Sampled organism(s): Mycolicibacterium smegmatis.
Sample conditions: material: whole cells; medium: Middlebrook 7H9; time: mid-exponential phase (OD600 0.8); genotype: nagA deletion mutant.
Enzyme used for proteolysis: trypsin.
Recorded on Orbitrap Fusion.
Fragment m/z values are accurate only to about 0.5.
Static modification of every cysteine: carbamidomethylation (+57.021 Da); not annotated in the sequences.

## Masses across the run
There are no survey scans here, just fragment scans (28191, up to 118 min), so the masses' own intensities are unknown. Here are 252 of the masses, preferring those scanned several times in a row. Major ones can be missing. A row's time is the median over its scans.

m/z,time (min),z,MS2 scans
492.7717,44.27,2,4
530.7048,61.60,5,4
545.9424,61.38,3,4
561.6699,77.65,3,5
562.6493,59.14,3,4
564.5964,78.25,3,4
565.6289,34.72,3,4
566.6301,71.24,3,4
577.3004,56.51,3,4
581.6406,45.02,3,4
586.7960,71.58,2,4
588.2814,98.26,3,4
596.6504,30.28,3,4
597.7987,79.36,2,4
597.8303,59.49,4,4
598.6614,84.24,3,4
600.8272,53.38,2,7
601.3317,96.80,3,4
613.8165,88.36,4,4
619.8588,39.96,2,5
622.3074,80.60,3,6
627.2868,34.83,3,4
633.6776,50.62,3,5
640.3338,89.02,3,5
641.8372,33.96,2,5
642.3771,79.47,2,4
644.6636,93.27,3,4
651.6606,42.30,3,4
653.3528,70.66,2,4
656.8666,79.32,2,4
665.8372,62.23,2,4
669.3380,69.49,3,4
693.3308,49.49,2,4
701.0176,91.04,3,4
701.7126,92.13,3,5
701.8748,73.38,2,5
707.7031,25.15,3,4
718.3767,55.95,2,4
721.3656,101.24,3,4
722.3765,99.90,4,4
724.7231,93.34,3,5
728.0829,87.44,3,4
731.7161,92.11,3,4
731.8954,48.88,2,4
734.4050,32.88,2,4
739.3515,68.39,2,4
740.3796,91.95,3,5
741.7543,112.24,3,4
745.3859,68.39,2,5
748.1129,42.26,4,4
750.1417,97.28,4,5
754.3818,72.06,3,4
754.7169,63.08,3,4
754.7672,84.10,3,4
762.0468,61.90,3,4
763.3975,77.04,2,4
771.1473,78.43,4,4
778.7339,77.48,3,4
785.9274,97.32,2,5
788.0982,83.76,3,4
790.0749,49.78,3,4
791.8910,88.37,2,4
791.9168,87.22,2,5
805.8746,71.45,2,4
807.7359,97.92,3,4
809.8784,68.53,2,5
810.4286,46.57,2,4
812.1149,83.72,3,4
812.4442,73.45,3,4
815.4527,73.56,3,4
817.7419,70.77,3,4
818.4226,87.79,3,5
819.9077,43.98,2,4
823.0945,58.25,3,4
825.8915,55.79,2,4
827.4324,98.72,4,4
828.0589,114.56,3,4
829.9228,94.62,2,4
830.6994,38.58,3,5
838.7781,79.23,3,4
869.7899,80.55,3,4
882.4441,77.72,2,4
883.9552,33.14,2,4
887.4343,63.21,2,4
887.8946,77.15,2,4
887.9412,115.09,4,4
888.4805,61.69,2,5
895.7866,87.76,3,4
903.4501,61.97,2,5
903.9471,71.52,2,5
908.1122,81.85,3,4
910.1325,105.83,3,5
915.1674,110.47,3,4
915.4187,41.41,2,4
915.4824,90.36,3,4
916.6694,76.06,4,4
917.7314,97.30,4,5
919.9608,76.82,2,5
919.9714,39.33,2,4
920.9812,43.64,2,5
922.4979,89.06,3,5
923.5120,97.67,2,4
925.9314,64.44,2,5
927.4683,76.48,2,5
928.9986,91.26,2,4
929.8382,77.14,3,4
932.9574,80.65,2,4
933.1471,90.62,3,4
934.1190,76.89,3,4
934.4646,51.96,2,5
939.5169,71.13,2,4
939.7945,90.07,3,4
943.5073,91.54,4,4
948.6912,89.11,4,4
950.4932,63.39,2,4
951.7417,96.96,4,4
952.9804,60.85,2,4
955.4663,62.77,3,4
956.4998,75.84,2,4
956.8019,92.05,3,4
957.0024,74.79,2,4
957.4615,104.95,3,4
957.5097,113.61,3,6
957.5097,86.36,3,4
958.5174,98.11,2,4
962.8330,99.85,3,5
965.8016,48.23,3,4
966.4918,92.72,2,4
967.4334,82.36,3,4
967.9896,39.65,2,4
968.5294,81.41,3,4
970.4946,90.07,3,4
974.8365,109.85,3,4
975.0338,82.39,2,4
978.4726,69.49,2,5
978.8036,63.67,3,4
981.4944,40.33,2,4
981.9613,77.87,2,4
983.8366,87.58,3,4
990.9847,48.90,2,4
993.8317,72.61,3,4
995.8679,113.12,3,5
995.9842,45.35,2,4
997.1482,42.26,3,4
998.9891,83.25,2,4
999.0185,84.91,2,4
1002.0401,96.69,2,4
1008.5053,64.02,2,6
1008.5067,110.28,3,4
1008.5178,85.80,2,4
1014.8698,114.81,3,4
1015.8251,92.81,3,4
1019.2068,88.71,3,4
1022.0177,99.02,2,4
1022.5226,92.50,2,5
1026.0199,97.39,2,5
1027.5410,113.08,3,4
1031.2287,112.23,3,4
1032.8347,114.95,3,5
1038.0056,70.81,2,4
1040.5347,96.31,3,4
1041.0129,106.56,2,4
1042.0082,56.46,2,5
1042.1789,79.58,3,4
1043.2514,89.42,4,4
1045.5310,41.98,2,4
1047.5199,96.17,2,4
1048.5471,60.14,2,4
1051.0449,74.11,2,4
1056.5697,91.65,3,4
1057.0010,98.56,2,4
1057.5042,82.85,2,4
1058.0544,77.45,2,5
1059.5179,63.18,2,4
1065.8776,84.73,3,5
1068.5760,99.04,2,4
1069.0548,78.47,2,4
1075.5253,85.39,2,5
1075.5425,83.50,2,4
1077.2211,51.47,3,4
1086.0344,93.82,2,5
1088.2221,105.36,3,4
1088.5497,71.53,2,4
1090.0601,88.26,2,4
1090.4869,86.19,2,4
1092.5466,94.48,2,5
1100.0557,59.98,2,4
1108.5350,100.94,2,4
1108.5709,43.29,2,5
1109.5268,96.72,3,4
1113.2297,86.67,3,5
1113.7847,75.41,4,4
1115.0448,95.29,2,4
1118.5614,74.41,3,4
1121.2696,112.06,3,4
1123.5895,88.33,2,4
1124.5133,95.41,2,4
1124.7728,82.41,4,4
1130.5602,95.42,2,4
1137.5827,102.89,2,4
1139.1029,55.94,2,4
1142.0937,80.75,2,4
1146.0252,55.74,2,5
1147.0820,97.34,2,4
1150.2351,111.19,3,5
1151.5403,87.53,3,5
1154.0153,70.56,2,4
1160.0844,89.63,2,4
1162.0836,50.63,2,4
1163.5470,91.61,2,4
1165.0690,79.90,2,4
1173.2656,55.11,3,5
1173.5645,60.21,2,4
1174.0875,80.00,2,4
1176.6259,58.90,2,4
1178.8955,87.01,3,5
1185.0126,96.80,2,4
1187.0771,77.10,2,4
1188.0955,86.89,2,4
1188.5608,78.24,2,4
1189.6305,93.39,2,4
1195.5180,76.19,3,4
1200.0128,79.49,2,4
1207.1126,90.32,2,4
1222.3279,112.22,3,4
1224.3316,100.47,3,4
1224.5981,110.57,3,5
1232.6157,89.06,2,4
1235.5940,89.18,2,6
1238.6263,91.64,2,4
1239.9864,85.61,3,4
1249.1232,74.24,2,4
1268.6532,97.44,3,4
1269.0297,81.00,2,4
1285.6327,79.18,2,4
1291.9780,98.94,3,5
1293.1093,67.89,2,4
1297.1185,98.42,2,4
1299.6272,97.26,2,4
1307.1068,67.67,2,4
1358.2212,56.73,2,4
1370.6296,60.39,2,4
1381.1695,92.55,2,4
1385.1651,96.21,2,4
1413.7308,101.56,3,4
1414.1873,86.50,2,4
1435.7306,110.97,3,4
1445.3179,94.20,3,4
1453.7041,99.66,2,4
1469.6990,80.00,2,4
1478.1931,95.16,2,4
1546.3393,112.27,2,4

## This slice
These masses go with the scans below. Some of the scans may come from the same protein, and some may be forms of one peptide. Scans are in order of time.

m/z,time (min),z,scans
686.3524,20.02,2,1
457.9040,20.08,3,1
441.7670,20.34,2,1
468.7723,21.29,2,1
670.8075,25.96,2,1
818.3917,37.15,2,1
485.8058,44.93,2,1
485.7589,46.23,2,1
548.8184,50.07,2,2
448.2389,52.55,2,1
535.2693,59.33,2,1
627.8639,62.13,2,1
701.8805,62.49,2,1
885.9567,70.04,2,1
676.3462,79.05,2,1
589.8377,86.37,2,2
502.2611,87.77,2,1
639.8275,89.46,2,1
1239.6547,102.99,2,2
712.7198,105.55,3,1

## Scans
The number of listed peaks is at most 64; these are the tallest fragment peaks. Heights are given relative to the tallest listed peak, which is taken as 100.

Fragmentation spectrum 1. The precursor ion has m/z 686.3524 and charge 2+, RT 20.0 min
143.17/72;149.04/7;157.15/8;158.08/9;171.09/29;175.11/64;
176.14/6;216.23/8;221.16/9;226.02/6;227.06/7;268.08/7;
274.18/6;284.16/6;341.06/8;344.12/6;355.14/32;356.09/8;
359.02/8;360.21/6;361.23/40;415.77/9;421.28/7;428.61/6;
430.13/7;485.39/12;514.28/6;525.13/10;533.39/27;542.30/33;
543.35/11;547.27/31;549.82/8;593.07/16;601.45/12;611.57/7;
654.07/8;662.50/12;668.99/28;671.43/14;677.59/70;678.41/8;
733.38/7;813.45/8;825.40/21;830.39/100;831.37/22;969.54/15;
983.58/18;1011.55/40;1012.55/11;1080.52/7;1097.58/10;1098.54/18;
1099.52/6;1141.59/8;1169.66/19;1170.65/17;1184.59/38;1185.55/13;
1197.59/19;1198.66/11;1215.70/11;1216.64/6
Matched peaks: 175.11 is y1 +R, 274.18 is y2 +V, 361.23 is y3 +S, 547.27 is y5 +GE, 733.38 is y7 +GE, 830.39 is y8 +P, 415.77 is y8(2+), 601.45 is y12(2+), 171.09 is b2 +AV, 542.30 is b6, 825.40 is b9 +PGE, 1011.55 is b11 +GE, 1098.54 is b12 +S, 549.82 is b12(2+), 1197.59 is b13 +V, 157.15 is y1-18, 158.08 is y1-17, 344.12 is y3-17, 813.45 is y8-17, 969.54 is y9-17, 1097.58 is y11-17, 1184.59 is y12-17, 525.13 is b6-17, 1080.52 is b12-18, 143.17 is a2, 514.28 is a6, 677.59 is parent-18(2+), 543.35 is b6 M+1, 831.37 is y8 M+1, 1012.55 is b11 M+1, 1099.52 is b12 M+1, 1185.55 is y12-17 M+1, 1198.66 is b13 M+1
Candidate: AVSGARPGEGESVR
Posterior probability: 0.99

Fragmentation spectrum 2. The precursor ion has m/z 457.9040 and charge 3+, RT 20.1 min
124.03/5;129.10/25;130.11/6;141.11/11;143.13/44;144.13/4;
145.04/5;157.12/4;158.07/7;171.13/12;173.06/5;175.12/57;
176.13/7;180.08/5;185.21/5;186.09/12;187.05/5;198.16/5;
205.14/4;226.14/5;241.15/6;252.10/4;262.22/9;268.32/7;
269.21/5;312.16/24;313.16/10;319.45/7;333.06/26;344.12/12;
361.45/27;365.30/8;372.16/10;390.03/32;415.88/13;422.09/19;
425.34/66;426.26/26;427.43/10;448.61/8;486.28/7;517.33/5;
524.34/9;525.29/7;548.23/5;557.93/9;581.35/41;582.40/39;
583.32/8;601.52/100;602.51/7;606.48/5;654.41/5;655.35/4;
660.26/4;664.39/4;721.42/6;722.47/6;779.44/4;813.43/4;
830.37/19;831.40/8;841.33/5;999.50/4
The same neutral mass as scan 1, in a different charge state and at about the same time. The peaks in common include that scan's b2, y1, y3, y8, y8(2+) and y12(2+).
Matched peaks: 175.12 is y1 +R, 361.45 is y3 +SV, 830.37 is y8, 415.88 is y8(2+), 557.93 is y11(2+) +GAR, 601.52 is y12(2+) +S, 171.13 is b2 +AV, 157.12 is y1-18, 344.12 is y3-17, 524.34 is b6-18, 143.13 is a2, 831.40 is y8 M+1
Candidate: AVSGARPGEGESVR
Posterior probability: 0.90

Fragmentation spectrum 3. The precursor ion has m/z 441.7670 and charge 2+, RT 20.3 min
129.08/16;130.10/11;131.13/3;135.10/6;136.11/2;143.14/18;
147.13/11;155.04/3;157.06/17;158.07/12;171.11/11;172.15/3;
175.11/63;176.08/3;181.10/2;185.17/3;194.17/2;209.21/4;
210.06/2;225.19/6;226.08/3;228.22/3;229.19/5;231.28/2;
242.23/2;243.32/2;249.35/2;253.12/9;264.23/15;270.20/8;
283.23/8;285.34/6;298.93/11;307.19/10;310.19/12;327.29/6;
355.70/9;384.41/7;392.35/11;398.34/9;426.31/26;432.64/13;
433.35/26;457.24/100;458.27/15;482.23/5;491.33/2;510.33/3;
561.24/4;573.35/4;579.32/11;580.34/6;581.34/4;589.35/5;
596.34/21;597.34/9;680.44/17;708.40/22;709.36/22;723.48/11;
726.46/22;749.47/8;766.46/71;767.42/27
Matched peaks: 175.11 is y1 +R, 457.24 is y4 +PGQ, 229.19 is y4(2+), 307.19 is y5(2+) +R, 726.46 is y6 +L, 392.35 is y7(2+) +G, 157.06 is b2 +VG, 270.20 is b3 +L, 426.31 is b4 +R, 580.34 is b6 +PG, 708.40 is b7 +Q, 596.34 is y5-17, 766.46 is y7-17, 129.08 is a2, 242.23 is a3, 680.44 is a7, 432.64 is parent-18(2+), 458.27 is y4 M+1, 597.34 is y5-17 M+1, 767.42 is y7-17 M+1
Candidate: VGLRPGQR
Posterior probability: 0.99

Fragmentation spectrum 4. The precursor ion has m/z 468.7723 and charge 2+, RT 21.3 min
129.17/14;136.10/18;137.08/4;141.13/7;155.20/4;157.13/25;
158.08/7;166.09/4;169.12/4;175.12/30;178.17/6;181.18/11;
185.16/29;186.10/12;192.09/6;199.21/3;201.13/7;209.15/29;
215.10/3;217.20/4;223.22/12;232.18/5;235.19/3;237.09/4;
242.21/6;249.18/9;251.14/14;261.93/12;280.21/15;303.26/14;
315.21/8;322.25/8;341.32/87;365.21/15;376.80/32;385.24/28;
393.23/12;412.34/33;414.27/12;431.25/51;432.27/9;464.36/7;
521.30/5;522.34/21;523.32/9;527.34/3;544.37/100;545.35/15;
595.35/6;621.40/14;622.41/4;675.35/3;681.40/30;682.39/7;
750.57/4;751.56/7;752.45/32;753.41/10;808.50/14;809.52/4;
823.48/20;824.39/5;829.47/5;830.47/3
Matched peaks: 175.12 is y1 +R, 232.18 is y2 +G, 303.26 is y3 +A, 431.25 is y4 +Q, 544.37 is y5 +L, 681.40 is y6 +H, 341.32 is y6(2+), 752.45 is y7 +A, 376.80 is y7(2+), 823.48 is y8 +A, 412.34 is y8(2+), 185.16 is b2 +IA, 393.23 is b4 +AH, 215.10 is y2-17, 414.27 is y4-17, 527.34 is y5-17, 365.21 is a4, 157.13 is a2 or y1-18, 432.27 is y4 M+1, 545.35 is y5 M+1, 682.39 is y6 M+1, 753.41 is y7 M+1, 824.39 is y8 M+1
Candidate: IAAHLQAGR
Posterior probability: 0.99

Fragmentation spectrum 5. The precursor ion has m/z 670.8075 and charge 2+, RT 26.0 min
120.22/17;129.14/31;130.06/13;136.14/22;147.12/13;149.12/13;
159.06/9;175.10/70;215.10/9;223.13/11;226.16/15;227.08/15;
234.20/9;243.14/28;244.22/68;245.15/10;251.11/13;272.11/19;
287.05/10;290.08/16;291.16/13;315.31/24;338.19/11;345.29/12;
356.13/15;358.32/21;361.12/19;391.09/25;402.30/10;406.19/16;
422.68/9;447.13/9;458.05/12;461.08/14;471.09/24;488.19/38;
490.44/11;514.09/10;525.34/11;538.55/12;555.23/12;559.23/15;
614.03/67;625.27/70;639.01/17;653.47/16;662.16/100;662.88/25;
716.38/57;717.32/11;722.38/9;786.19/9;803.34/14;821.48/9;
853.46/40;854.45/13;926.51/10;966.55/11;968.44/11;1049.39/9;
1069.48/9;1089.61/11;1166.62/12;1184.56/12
Matched peaks: 175.10 is y1 +R, 625.27 is y5, 853.46 is y7 +ID, 968.44 is y8 +D, 1069.48 is y9 +T, 1184.56 is y10 +D, 272.11 is b2 +RD, 488.19 is b4 +TD, 716.38 is b6 +ID, 803.34 is b7 +S, 356.13 is b3-17, 471.09 is b4-17, 129.14 is a1, 244.22 is a2, 662.16 is parent-18(2+), 136.14 is immonium Y, 717.32 is b6 M+1, 854.45 is y7 M+1
Candidate: RDTDIDSYAER
Posterior probability: 0.99

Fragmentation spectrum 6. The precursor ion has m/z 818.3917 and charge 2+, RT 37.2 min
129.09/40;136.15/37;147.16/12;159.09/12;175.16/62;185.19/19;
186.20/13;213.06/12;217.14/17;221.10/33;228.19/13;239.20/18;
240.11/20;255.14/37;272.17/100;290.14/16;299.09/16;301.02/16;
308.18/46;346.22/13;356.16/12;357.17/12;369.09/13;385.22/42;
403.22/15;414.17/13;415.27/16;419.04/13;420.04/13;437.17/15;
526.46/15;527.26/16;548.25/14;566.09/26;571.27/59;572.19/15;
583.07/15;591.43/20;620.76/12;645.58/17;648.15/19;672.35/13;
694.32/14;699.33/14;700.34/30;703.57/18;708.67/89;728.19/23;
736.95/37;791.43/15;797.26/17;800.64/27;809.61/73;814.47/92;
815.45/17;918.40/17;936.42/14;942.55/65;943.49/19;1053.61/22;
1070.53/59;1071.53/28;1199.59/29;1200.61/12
Matched peaks: 175.16 is y1 +R, 272.17 is y2 +P, 385.22 is y3 +L, 571.27 is y4 +W, 700.34 is y5 +E, 814.47 is y6 +N, 942.55 is y7 +K, 1070.53 is y8 +Q, 1199.59 is y9 +E, 708.67 is y11(2+) +SE, 736.95 is y12(2+) +G, 221.10 is b2 +YG, 308.18 is b3 +S, 437.17 is b4 +E, 566.09 is b5 +E, 694.32 is b6 +Q, 936.42 is b8 +KN, 255.14 is y2-17, 290.14 is b3-18, 419.04 is b4-18, 548.25 is b5-18, 918.40 is b8-18, 809.61 is parent-18(2+), 159.09 is immonium W, 572.19 is y4 M+1, 815.45 is y6 M+1, 943.49 is y7 M+1, 1071.53 is y8 M+1, 1200.61 is y9 M+1
Candidate: YGSEEQKNEWLPR
Posterior probability: 0.99

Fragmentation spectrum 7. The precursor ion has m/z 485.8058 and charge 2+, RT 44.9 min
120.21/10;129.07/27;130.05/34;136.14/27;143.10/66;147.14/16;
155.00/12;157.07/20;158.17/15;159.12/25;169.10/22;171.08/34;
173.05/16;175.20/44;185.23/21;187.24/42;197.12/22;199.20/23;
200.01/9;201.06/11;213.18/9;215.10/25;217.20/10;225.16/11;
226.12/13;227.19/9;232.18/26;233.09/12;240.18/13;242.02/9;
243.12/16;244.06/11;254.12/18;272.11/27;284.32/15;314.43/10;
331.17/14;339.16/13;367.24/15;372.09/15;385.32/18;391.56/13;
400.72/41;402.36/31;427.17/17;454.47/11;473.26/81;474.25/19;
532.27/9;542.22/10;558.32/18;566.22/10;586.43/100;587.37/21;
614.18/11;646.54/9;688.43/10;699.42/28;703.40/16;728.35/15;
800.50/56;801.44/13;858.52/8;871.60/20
Matched peaks: 175.20 is y1 +R, 331.17 is y3 +GV, 402.36 is y4 +A, 473.26 is y5 +A, 586.43 is y6 +L, 699.42 is y7 +L, 800.50 is y8 +T, 400.72 is y8(2+), 871.60 is y9 +A, 171.08 is b2 +VA, 272.11 is b3 +T, 385.32 is b4 +L, 157.07 is y1-18, 254.12 is b3-18, 367.24 is b4-18, 143.10 is a2, 474.25 is y5 M+1, 587.37 is y6 M+1, 801.44 is y8 M+1
Candidate: VATLLAAGVR
Posterior probability: 0.99

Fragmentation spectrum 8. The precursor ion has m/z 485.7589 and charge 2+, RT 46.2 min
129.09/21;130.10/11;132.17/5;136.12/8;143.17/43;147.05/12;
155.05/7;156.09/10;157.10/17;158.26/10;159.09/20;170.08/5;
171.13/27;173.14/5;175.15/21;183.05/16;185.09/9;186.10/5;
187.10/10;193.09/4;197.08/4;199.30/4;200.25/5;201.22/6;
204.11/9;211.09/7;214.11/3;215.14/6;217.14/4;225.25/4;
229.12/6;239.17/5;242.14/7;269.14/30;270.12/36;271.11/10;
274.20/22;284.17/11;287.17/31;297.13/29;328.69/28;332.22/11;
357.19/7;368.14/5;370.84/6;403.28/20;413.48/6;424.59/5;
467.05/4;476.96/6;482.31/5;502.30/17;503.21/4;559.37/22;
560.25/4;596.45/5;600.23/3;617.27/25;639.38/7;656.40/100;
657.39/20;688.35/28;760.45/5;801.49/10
Matched peaks: 175.15 is y1 +R, 274.20 is y2 +V, 403.28 is y3 +E, 502.30 is y4 +V, 559.37 is y5 +G, 656.40 is y6 +P, 328.69 is y6(2+), 157.10 is y1-18, 639.38 is y6-17, 297.13 is b2-18, 287.17 is a2, 159.09 is immonium W, 503.21 is y4 M+1, 560.25 is y5 M+1, 657.39 is y6 M+1
Candidate: QWPGVEVR
Posterior probability: 0.99

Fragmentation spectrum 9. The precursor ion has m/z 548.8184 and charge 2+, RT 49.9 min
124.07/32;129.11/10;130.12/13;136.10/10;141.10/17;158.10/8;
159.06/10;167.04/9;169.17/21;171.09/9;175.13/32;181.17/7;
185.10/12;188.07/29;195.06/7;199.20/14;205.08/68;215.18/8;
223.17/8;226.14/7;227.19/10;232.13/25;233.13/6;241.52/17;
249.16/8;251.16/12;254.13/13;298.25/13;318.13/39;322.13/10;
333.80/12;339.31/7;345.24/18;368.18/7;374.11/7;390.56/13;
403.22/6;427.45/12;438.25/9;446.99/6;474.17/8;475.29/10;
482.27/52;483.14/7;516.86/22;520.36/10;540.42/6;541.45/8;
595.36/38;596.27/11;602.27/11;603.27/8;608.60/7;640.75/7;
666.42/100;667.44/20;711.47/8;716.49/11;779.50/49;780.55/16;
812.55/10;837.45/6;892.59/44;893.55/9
Matched peaks: 175.13 is y1 +R, 232.13 is y2 +G, 345.24 is y3 +L, 482.27 is y4 +H, 595.36 is y5 +I, 298.25 is y5(2+), 666.42 is y6 +A, 333.80 is y6(2+), 779.50 is y7 +L, 892.59 is y8 +L, 446.99 is y8(2+), 520.36 is y9(2+) +M[Oxidation], 205.08 is b2 +GM[Oxidation], 318.13 is b3 +L, 158.10 is y1-17, 403.22 is a4, 837.45 is a8, 483.14 is y4 M+1, 596.27 is y5 M+1, 667.44 is y6 M+1, 780.55 is y7 M+1, 893.55 is y8 M+1
Candidate: GM[Oxidation]LLAIHLGR
Posterior probability: 0.99

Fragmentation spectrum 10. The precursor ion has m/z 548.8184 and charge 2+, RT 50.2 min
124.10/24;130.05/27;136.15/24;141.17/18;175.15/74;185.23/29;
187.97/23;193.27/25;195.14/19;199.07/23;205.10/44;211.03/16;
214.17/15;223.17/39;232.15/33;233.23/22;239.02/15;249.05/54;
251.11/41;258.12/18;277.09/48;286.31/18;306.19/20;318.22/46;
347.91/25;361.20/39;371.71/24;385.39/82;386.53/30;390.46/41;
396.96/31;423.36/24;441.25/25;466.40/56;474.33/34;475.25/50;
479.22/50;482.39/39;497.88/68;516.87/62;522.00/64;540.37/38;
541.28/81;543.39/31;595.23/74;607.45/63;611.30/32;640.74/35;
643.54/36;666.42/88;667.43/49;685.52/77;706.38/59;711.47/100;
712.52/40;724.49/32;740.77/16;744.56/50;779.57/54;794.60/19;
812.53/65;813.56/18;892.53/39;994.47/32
The same precursor as scan 9 and at about the same time. Shared peaks include scan 9's b2, b3, y1, y2, y4, y6, y7 and y8.
Matched peaks: 175.15 is y1 +R, 232.15 is y2 +G, 482.39 is y4 +HL, 666.42 is y6 +AI, 779.57 is y7 +L, 390.46 is y7(2+), 892.53 is y8 +L, 205.10 is b2 +GM[Oxidation], 318.22 is b3 +L, 214.17 is y2-18, 667.43 is y6 M+1
Candidate: GM[Oxidation]LLAIHLGR
Posterior probability: 0.99

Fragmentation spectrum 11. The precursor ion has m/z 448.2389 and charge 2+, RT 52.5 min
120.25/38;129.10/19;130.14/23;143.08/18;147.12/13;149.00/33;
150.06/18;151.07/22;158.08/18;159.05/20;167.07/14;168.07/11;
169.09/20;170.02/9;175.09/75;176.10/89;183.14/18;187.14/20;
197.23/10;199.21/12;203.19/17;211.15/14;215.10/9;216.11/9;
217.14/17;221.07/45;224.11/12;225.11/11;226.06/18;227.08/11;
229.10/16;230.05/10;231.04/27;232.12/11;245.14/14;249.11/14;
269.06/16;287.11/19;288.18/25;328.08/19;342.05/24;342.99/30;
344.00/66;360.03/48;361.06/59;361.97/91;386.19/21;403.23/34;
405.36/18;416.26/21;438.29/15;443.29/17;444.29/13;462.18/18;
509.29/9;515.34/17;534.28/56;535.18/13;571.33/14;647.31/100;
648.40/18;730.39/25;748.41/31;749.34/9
Matched peaks: 175.09 is y1 +R, 403.23 is y3 +VE, 534.28 is y4 +M, 647.31 is y5 +L, 748.41 is y6 +T, 249.11 is b2 +FT, 158.08 is y1-17, 287.11 is y2-17, 386.19 is y3-17, 730.39 is y6-18, 231.04 is b2-18, 221.07 is a2, 535.18 is y4 M+1, 648.40 is y5 M+1, 749.34 is y6 M+1
Candidate: FTLMVER
Posterior probability: 0.99

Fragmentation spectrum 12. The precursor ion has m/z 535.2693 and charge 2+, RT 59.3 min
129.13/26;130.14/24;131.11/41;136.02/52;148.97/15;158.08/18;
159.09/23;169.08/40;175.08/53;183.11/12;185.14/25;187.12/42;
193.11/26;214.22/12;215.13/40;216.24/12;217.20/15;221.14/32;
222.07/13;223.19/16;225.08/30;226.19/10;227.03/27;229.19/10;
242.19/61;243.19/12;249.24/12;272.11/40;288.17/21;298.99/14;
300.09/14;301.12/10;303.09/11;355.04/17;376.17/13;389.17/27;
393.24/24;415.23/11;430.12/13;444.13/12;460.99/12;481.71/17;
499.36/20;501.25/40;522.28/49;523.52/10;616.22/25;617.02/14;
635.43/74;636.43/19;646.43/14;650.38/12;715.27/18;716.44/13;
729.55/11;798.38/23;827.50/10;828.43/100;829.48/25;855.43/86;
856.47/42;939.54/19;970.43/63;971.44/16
Matched peaks: 175.08 is y1 +R, 393.24 is y3 +FA, 522.28 is y4 +E, 635.43 is y5 +L, 798.38 is y6 +Y, 855.43 is y7 +G, 970.43 is y8 +D, 215.13 is b2 +VD, 272.11 is b3 +G, 158.08 is y1-17, 376.17 is y3-17, 187.12 is a2, 136.02 is immonium Y, 636.43 is y5 M+1, 856.47 is y7 M+1, 971.44 is y8 M+1
Candidate: VDGYLEFAR
Posterior probability: 0.99

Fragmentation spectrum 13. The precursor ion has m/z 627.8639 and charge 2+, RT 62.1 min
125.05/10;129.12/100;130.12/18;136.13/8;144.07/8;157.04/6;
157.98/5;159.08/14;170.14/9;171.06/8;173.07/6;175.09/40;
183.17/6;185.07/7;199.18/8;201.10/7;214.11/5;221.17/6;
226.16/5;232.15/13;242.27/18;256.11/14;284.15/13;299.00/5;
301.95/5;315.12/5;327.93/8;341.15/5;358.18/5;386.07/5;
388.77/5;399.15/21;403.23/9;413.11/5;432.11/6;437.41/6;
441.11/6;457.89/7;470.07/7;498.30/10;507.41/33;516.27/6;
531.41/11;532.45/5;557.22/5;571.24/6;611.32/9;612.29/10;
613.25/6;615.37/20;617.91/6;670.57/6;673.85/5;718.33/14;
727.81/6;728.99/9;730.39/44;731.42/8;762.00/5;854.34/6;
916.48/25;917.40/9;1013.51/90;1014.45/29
Matched peaks: 175.09 is y1 +R, 403.23 is y3 +VE, 516.27 is y4 +I, 615.37 is y5 +V, 730.39 is y6 +D, 916.48 is y7 +W, 1013.51 is y8 +P, 507.41 is y8(2+), 242.27 is b2 +LK, 157.04 is y1-18, 214.11 is a2, 612.29 is a5, 498.30 is y4-18 or y8-18(2+), 159.08 is immonium W, 731.42 is y6 M+1, 917.40 is y7 M+1, 1014.45 is y8 M+1
Candidate: LKPWDVIVER
Posterior probability: 0.99

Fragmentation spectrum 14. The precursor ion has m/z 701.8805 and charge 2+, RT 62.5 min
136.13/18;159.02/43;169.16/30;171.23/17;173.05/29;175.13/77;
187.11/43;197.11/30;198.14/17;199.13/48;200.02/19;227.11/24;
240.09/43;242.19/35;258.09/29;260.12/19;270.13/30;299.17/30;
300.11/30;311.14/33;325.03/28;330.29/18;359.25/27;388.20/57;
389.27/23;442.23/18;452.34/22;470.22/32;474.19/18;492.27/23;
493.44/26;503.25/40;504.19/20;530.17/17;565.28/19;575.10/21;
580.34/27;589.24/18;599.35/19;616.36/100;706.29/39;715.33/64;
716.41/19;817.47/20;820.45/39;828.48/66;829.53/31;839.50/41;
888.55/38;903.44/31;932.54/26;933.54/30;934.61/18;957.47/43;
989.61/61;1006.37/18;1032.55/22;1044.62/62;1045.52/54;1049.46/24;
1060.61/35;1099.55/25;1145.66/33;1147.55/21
Matched peaks: 175.13 is y1 +R, 388.20 is y3 +NV, 503.25 is y4 +D, 616.36 is y5 +L, 715.33 is y6 +V, 828.48 is y7 +L, 957.47 is y8 +E, 1044.62 is y9 +S, 1145.66 is y10 +T, 159.02 is b2 +AS, 258.09 is b3 +V, 359.25 is b4 +T, 599.35 is y5-17, 240.09 is b3-18, 716.41 is y6 M+1, 829.53 is y7 M+1
Candidate: ASVTSELVLDNVR
Posterior probability: 0.99

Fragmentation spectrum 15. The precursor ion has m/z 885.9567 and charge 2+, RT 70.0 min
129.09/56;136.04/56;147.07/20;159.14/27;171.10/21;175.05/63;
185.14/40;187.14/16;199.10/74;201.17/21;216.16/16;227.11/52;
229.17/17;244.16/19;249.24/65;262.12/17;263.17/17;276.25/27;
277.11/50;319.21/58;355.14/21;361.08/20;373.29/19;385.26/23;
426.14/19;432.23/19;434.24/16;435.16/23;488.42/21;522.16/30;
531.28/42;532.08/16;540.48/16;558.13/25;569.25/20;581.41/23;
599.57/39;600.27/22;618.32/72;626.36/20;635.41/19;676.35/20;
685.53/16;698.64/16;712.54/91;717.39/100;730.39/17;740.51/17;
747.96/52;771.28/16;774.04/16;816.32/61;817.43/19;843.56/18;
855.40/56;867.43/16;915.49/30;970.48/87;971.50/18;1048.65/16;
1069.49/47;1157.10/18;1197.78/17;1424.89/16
Relative to scan 12, this peptide measures about 701.37 Da heavier. Shared peaks include that scan's y1, y4, y5, y7 and y8.
Matched peaks: 175.05 is y1 +R, 522.16 is y4 +EFA, 635.41 is y5 +L, 855.40 is y7 +GY, 970.48 is y8 +D, 1069.49 is y9 +V, 599.57 is y10(2+) +K, 712.54 is y12(2+) +PE, 747.96 is y13(2+) +A, 277.11 is b2 +YL, 229.17 is y2-17, 618.32 is y5-17, 249.24 is a2, 971.50 is y8 M+1
Candidate: YLAPEKVDGYLEFAR
Posterior probability: 0.99

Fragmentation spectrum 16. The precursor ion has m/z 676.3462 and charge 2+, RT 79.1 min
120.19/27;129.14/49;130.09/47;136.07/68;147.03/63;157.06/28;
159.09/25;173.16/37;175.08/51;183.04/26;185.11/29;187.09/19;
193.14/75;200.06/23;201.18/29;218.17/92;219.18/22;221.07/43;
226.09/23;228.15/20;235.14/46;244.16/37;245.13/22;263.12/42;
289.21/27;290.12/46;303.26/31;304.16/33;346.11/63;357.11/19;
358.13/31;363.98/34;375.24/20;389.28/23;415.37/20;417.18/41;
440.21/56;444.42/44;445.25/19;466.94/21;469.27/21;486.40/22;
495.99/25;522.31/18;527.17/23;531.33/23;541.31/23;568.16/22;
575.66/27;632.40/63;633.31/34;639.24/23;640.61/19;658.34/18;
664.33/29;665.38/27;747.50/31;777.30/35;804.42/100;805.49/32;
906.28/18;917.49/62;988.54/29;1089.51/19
Matched peaks: 175.08 is y1 +R, 375.24 is y3 +LS, 531.33 is y5 +GV, 632.40 is y6 +T, 747.50 is y7 +D, 804.42 is y8 +G, 917.49 is y9 +L, 988.54 is y10 +A, 1089.51 is y11 +T, 263.12 is b2 +DF, 157.06 is y1-18, 346.11 is b3-18, 417.18 is b4-18, 235.14 is a2, 120.19 is immonium F, 633.31 is y6 M+1, 805.49 is y8 M+1
Candidate: DFTALGDTGVLSR
Posterior probability: 0.99

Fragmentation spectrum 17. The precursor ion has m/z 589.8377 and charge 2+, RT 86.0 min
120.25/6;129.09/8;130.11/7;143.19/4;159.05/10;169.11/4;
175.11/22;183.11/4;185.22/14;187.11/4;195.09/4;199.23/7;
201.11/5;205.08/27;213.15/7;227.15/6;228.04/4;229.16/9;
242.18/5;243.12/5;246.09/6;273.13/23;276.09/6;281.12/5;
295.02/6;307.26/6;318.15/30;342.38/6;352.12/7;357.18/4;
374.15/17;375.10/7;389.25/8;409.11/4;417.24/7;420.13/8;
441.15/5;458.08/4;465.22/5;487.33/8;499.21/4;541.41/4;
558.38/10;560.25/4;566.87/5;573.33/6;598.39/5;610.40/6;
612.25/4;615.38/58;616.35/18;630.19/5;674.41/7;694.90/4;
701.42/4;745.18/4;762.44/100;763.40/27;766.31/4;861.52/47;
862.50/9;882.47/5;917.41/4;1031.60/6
Matched peaks: 175.11 is y1 +R, 246.09 is y2 +A, 374.15 is y4 +GA, 487.33 is y5 +L, 558.38 is y6 +A, 615.38 is y7 +G, 762.44 is y8 +F, 861.52 is y9 +V, 1031.60 is y11 +GI, 205.08 is b2 +FG, 318.15 is b3 +I, 417.24 is b4 +V, 862.50 is b9, 229.16 is y2-17, 357.18 is y4-17, 541.41 is y6-17, 598.39 is y7-17, 187.11 is b2-18, 674.41 is b7-18, 389.25 is a4, 616.35 is y7 M+1, 763.40 is y8 M+1
Candidate: FGIVFGALGAAR
Posterior probability: 0.99

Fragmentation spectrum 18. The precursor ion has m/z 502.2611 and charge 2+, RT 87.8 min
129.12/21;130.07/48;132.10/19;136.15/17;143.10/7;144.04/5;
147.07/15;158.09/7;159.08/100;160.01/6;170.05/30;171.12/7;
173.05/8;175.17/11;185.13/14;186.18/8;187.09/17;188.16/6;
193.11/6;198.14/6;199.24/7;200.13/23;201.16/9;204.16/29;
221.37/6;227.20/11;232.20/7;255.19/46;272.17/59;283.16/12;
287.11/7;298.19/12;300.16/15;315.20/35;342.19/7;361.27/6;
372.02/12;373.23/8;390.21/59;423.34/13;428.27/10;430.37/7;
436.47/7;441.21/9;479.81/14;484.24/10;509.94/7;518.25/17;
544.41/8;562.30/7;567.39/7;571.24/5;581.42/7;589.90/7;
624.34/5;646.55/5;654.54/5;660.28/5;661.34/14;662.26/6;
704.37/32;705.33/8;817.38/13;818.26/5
Matched peaks: 147.07 is y1 +K, 204.16 is y2 +G, 390.21 is y3 +W, 518.25 is y4 +Q, 704.37 is y5 +W, 817.38 is y6 +L, 300.16 is b2 +WL, 129.12 is y1-18, 130.07 is y1-17, 187.09 is y2-17, 272.17 is a2, 705.33 is y5 M+1, 818.26 is y6 M+1
Candidate: WLWQWGK
Posterior probability: 0.99

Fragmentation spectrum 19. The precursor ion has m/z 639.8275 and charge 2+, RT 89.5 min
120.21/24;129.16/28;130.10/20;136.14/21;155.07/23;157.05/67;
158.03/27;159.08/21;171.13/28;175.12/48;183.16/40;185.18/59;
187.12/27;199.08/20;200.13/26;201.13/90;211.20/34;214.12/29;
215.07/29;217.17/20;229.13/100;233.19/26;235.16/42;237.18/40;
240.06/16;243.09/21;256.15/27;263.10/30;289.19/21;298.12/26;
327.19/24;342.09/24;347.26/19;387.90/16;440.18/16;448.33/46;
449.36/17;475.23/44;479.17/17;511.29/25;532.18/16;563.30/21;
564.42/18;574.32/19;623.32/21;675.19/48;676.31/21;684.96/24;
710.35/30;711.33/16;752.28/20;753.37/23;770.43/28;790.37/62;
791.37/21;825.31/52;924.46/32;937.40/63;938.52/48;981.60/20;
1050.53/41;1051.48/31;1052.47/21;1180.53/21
Matched peaks: 175.12 is y1 +R, 289.19 is y3 +GG, 475.23 is y4 +W, 574.32 is y5 +V, 675.19 is y6 +T, 790.37 is y7 +D, 937.40 is y8 +F, 1050.53 is y9 +L, 229.13 is b2 +VE, 342.09 is b3 +L, 157.05 is y1-18, 214.12 is y2-18, 215.07 is y2-17, 201.13 is a2, 120.21 is immonium F, 159.08 is immonium W, 676.31 is y6 M+1, 791.37 is y7 M+1, 938.52 is y8 M+1, 1051.48 is y9 M+1
Candidate: VELFDTVWGGR
Posterior probability: 0.99

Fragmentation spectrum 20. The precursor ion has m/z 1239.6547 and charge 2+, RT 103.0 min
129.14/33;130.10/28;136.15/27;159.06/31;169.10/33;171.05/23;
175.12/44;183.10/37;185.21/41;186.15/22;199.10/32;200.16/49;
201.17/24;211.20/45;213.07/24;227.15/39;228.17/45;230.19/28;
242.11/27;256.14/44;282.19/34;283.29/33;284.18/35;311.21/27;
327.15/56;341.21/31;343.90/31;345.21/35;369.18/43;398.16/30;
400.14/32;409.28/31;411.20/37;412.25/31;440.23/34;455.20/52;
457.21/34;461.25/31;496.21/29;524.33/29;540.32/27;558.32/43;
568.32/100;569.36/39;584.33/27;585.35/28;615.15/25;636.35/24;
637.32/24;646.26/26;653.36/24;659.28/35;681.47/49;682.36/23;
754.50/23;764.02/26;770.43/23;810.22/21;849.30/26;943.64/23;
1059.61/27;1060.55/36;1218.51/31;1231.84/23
Matched peaks: 175.12 is y1 +R, 849.30 is y7, 1059.61 is y9 +PL, 211.20 is b2 +LP, 282.19 is b3 +A, 369.18 is b4 +S, 440.23 is b5 +A, 568.32 is b6 +Q, 681.47 is b7 +L, 228.17 is y2-18, 584.33 is y5-18, 585.35 is y5-17, 183.10 is a2, 341.21 is a4, 540.32 is a6, 653.36 is a7, 569.36 is b6 M+1, 682.36 is b7 M+1
Candidate: LPASAQLPLAEGLSAPLSCLNEAR
Posterior probability: 0.90

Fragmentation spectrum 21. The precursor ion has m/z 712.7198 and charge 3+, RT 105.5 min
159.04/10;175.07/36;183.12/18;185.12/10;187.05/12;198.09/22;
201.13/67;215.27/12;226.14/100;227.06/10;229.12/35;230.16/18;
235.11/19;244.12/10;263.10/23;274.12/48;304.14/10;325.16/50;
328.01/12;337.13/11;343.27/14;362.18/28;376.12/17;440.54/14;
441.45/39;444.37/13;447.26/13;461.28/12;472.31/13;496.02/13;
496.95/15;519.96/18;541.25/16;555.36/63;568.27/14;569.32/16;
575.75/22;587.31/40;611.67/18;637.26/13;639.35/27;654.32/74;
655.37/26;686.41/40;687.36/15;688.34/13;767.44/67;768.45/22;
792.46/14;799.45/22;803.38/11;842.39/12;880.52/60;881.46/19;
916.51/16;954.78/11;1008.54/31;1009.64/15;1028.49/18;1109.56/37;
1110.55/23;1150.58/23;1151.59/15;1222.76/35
Matched peaks: 175.07 is y1 +R, 304.14 is y2 +E, 654.32 is y5 +VNH, 767.44 is y6 +I, 880.52 is y7 +L, 1008.54 is y8 +Q, 1109.56 is y9 +T, 1222.76 is y10 +L, 792.46 is y13(2+) +FDV, 954.78 is y16(2+) +PQV, 229.12 is b2 +VE, 201.13 is a2, 555.36 is y4 or y9(2+), 655.37 is y5 M+1, 768.45 is y6 M+1, 881.46 is y7 M+1, 1009.64 is y8 M+1, 1110.55 is y9 M+1
Candidate: VEPQVFDVLTQLIVNHER
Posterior probability: 0.99

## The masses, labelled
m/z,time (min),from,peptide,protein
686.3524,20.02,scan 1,AVSGARPGEGESVR,Cobalamin biosynthesis protein cobIJ (A0QZ26)
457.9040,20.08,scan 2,AVSGARPGEGESVR,Cobalamin biosynthesis protein cobIJ (A0QZ26)
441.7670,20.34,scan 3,VGLRPGQR,Cobalamin biosynthesis protein cobIJ (A0QZ26)
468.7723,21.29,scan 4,IAAHLQAGR,Cobalamin biosynthesis protein cobIJ (A0QZ26)
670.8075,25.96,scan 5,RDTDIDSYAER,Amidohydrolase 3 (A0QP40)
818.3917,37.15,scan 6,YGSEEQKNEWLPR,Acyl CoA dehydrogenase (I7GBF0)
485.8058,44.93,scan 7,VATLLAAGVR,Amidohydrolase 3 (A0QP40)
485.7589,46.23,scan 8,QWPGVEVR,Cobalamin biosynthesis protein cobIJ (A0QZ26)
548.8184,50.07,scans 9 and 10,GM[Oxidation]LLAIHLGR,Acyl CoA dehydrogenase (I7GBF0)
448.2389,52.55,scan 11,FTLMVER,"Pyridoxamine 5'-phosphate oxidase-related, FMN-binding protein (I7FL29)"
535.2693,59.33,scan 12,VDGYLEFAR,"Pyridoxamine 5'-phosphate oxidase-related, FMN-binding protein (I7FL29)"
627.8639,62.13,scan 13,LKPWDVIVER,Cobalamin biosynthesis protein cobIJ (A0QZ26)
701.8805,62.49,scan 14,ASVTSELVLDNVR,Acyl CoA dehydrogenase (I7GBF0)
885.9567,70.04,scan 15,YLAPEKVDGYLEFAR,"Pyridoxamine 5'-phosphate oxidase-related, FMN-binding protein (I7FL29)"
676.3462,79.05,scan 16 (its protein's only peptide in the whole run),DFTALGDTGVLSR,PAS/PAC sensor protein (I7FDL9) (rests on one peptide)
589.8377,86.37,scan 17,FGIVFGALGAAR,Acyl CoA dehydrogenase (I7GBF0)
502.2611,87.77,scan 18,WLWQWGK,mftD
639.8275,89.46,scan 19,VELFDTVWGGR,Alpha/beta hydrolase fold protein (I7FNE2)
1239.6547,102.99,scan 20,LPASAQLPLAEGLSAPLSCLNEAR,Acyl CoA dehydrogenase (I7GBF0)
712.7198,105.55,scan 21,VEPQVFDVLTQLIVNHER,Alpha/beta hydrolase fold protein (I7FNE2)

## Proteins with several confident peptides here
- Scans 1, 2, 3, 4, 8 and 13: 5 peptides of Cobalamin biosynthesis protein cobIJ (MSMEG_3873, A0QZ26). These scans cover residues 95-103, 291-298, 347-354, 386-395 and 442-455 of its 503 residues.
- Scans 5 and 7: 2 peptides of Amidohydrolase 3 (MSMEG_0263, A0QP40). These scans cover residues 165-175 and 314-323 of its 423 residues.
- Scans 6, 9, 10, 14, 17 and 20: 5 peptides of Acyl CoA dehydrogenase (MSMEI_6506, I7GBF0). These scans cover residues 119-131, 219-267 and 307-316 of its 397 residues.
- Scans 11, 12 and 15: 3 peptides of Pyridoxamine 5'-phosphate oxidase-related, FMN-binding protein (MSMEI_5565, I7FL29). These scans cover residues 65-71 and 103-117 of its 141 residues.
- Scans 19 and 21: 2 peptides of Alpha/beta hydrolase fold protein (MSMEI_3765, I7FNE2). These scans cover residues 44-61 and 66-76 of its 442 residues.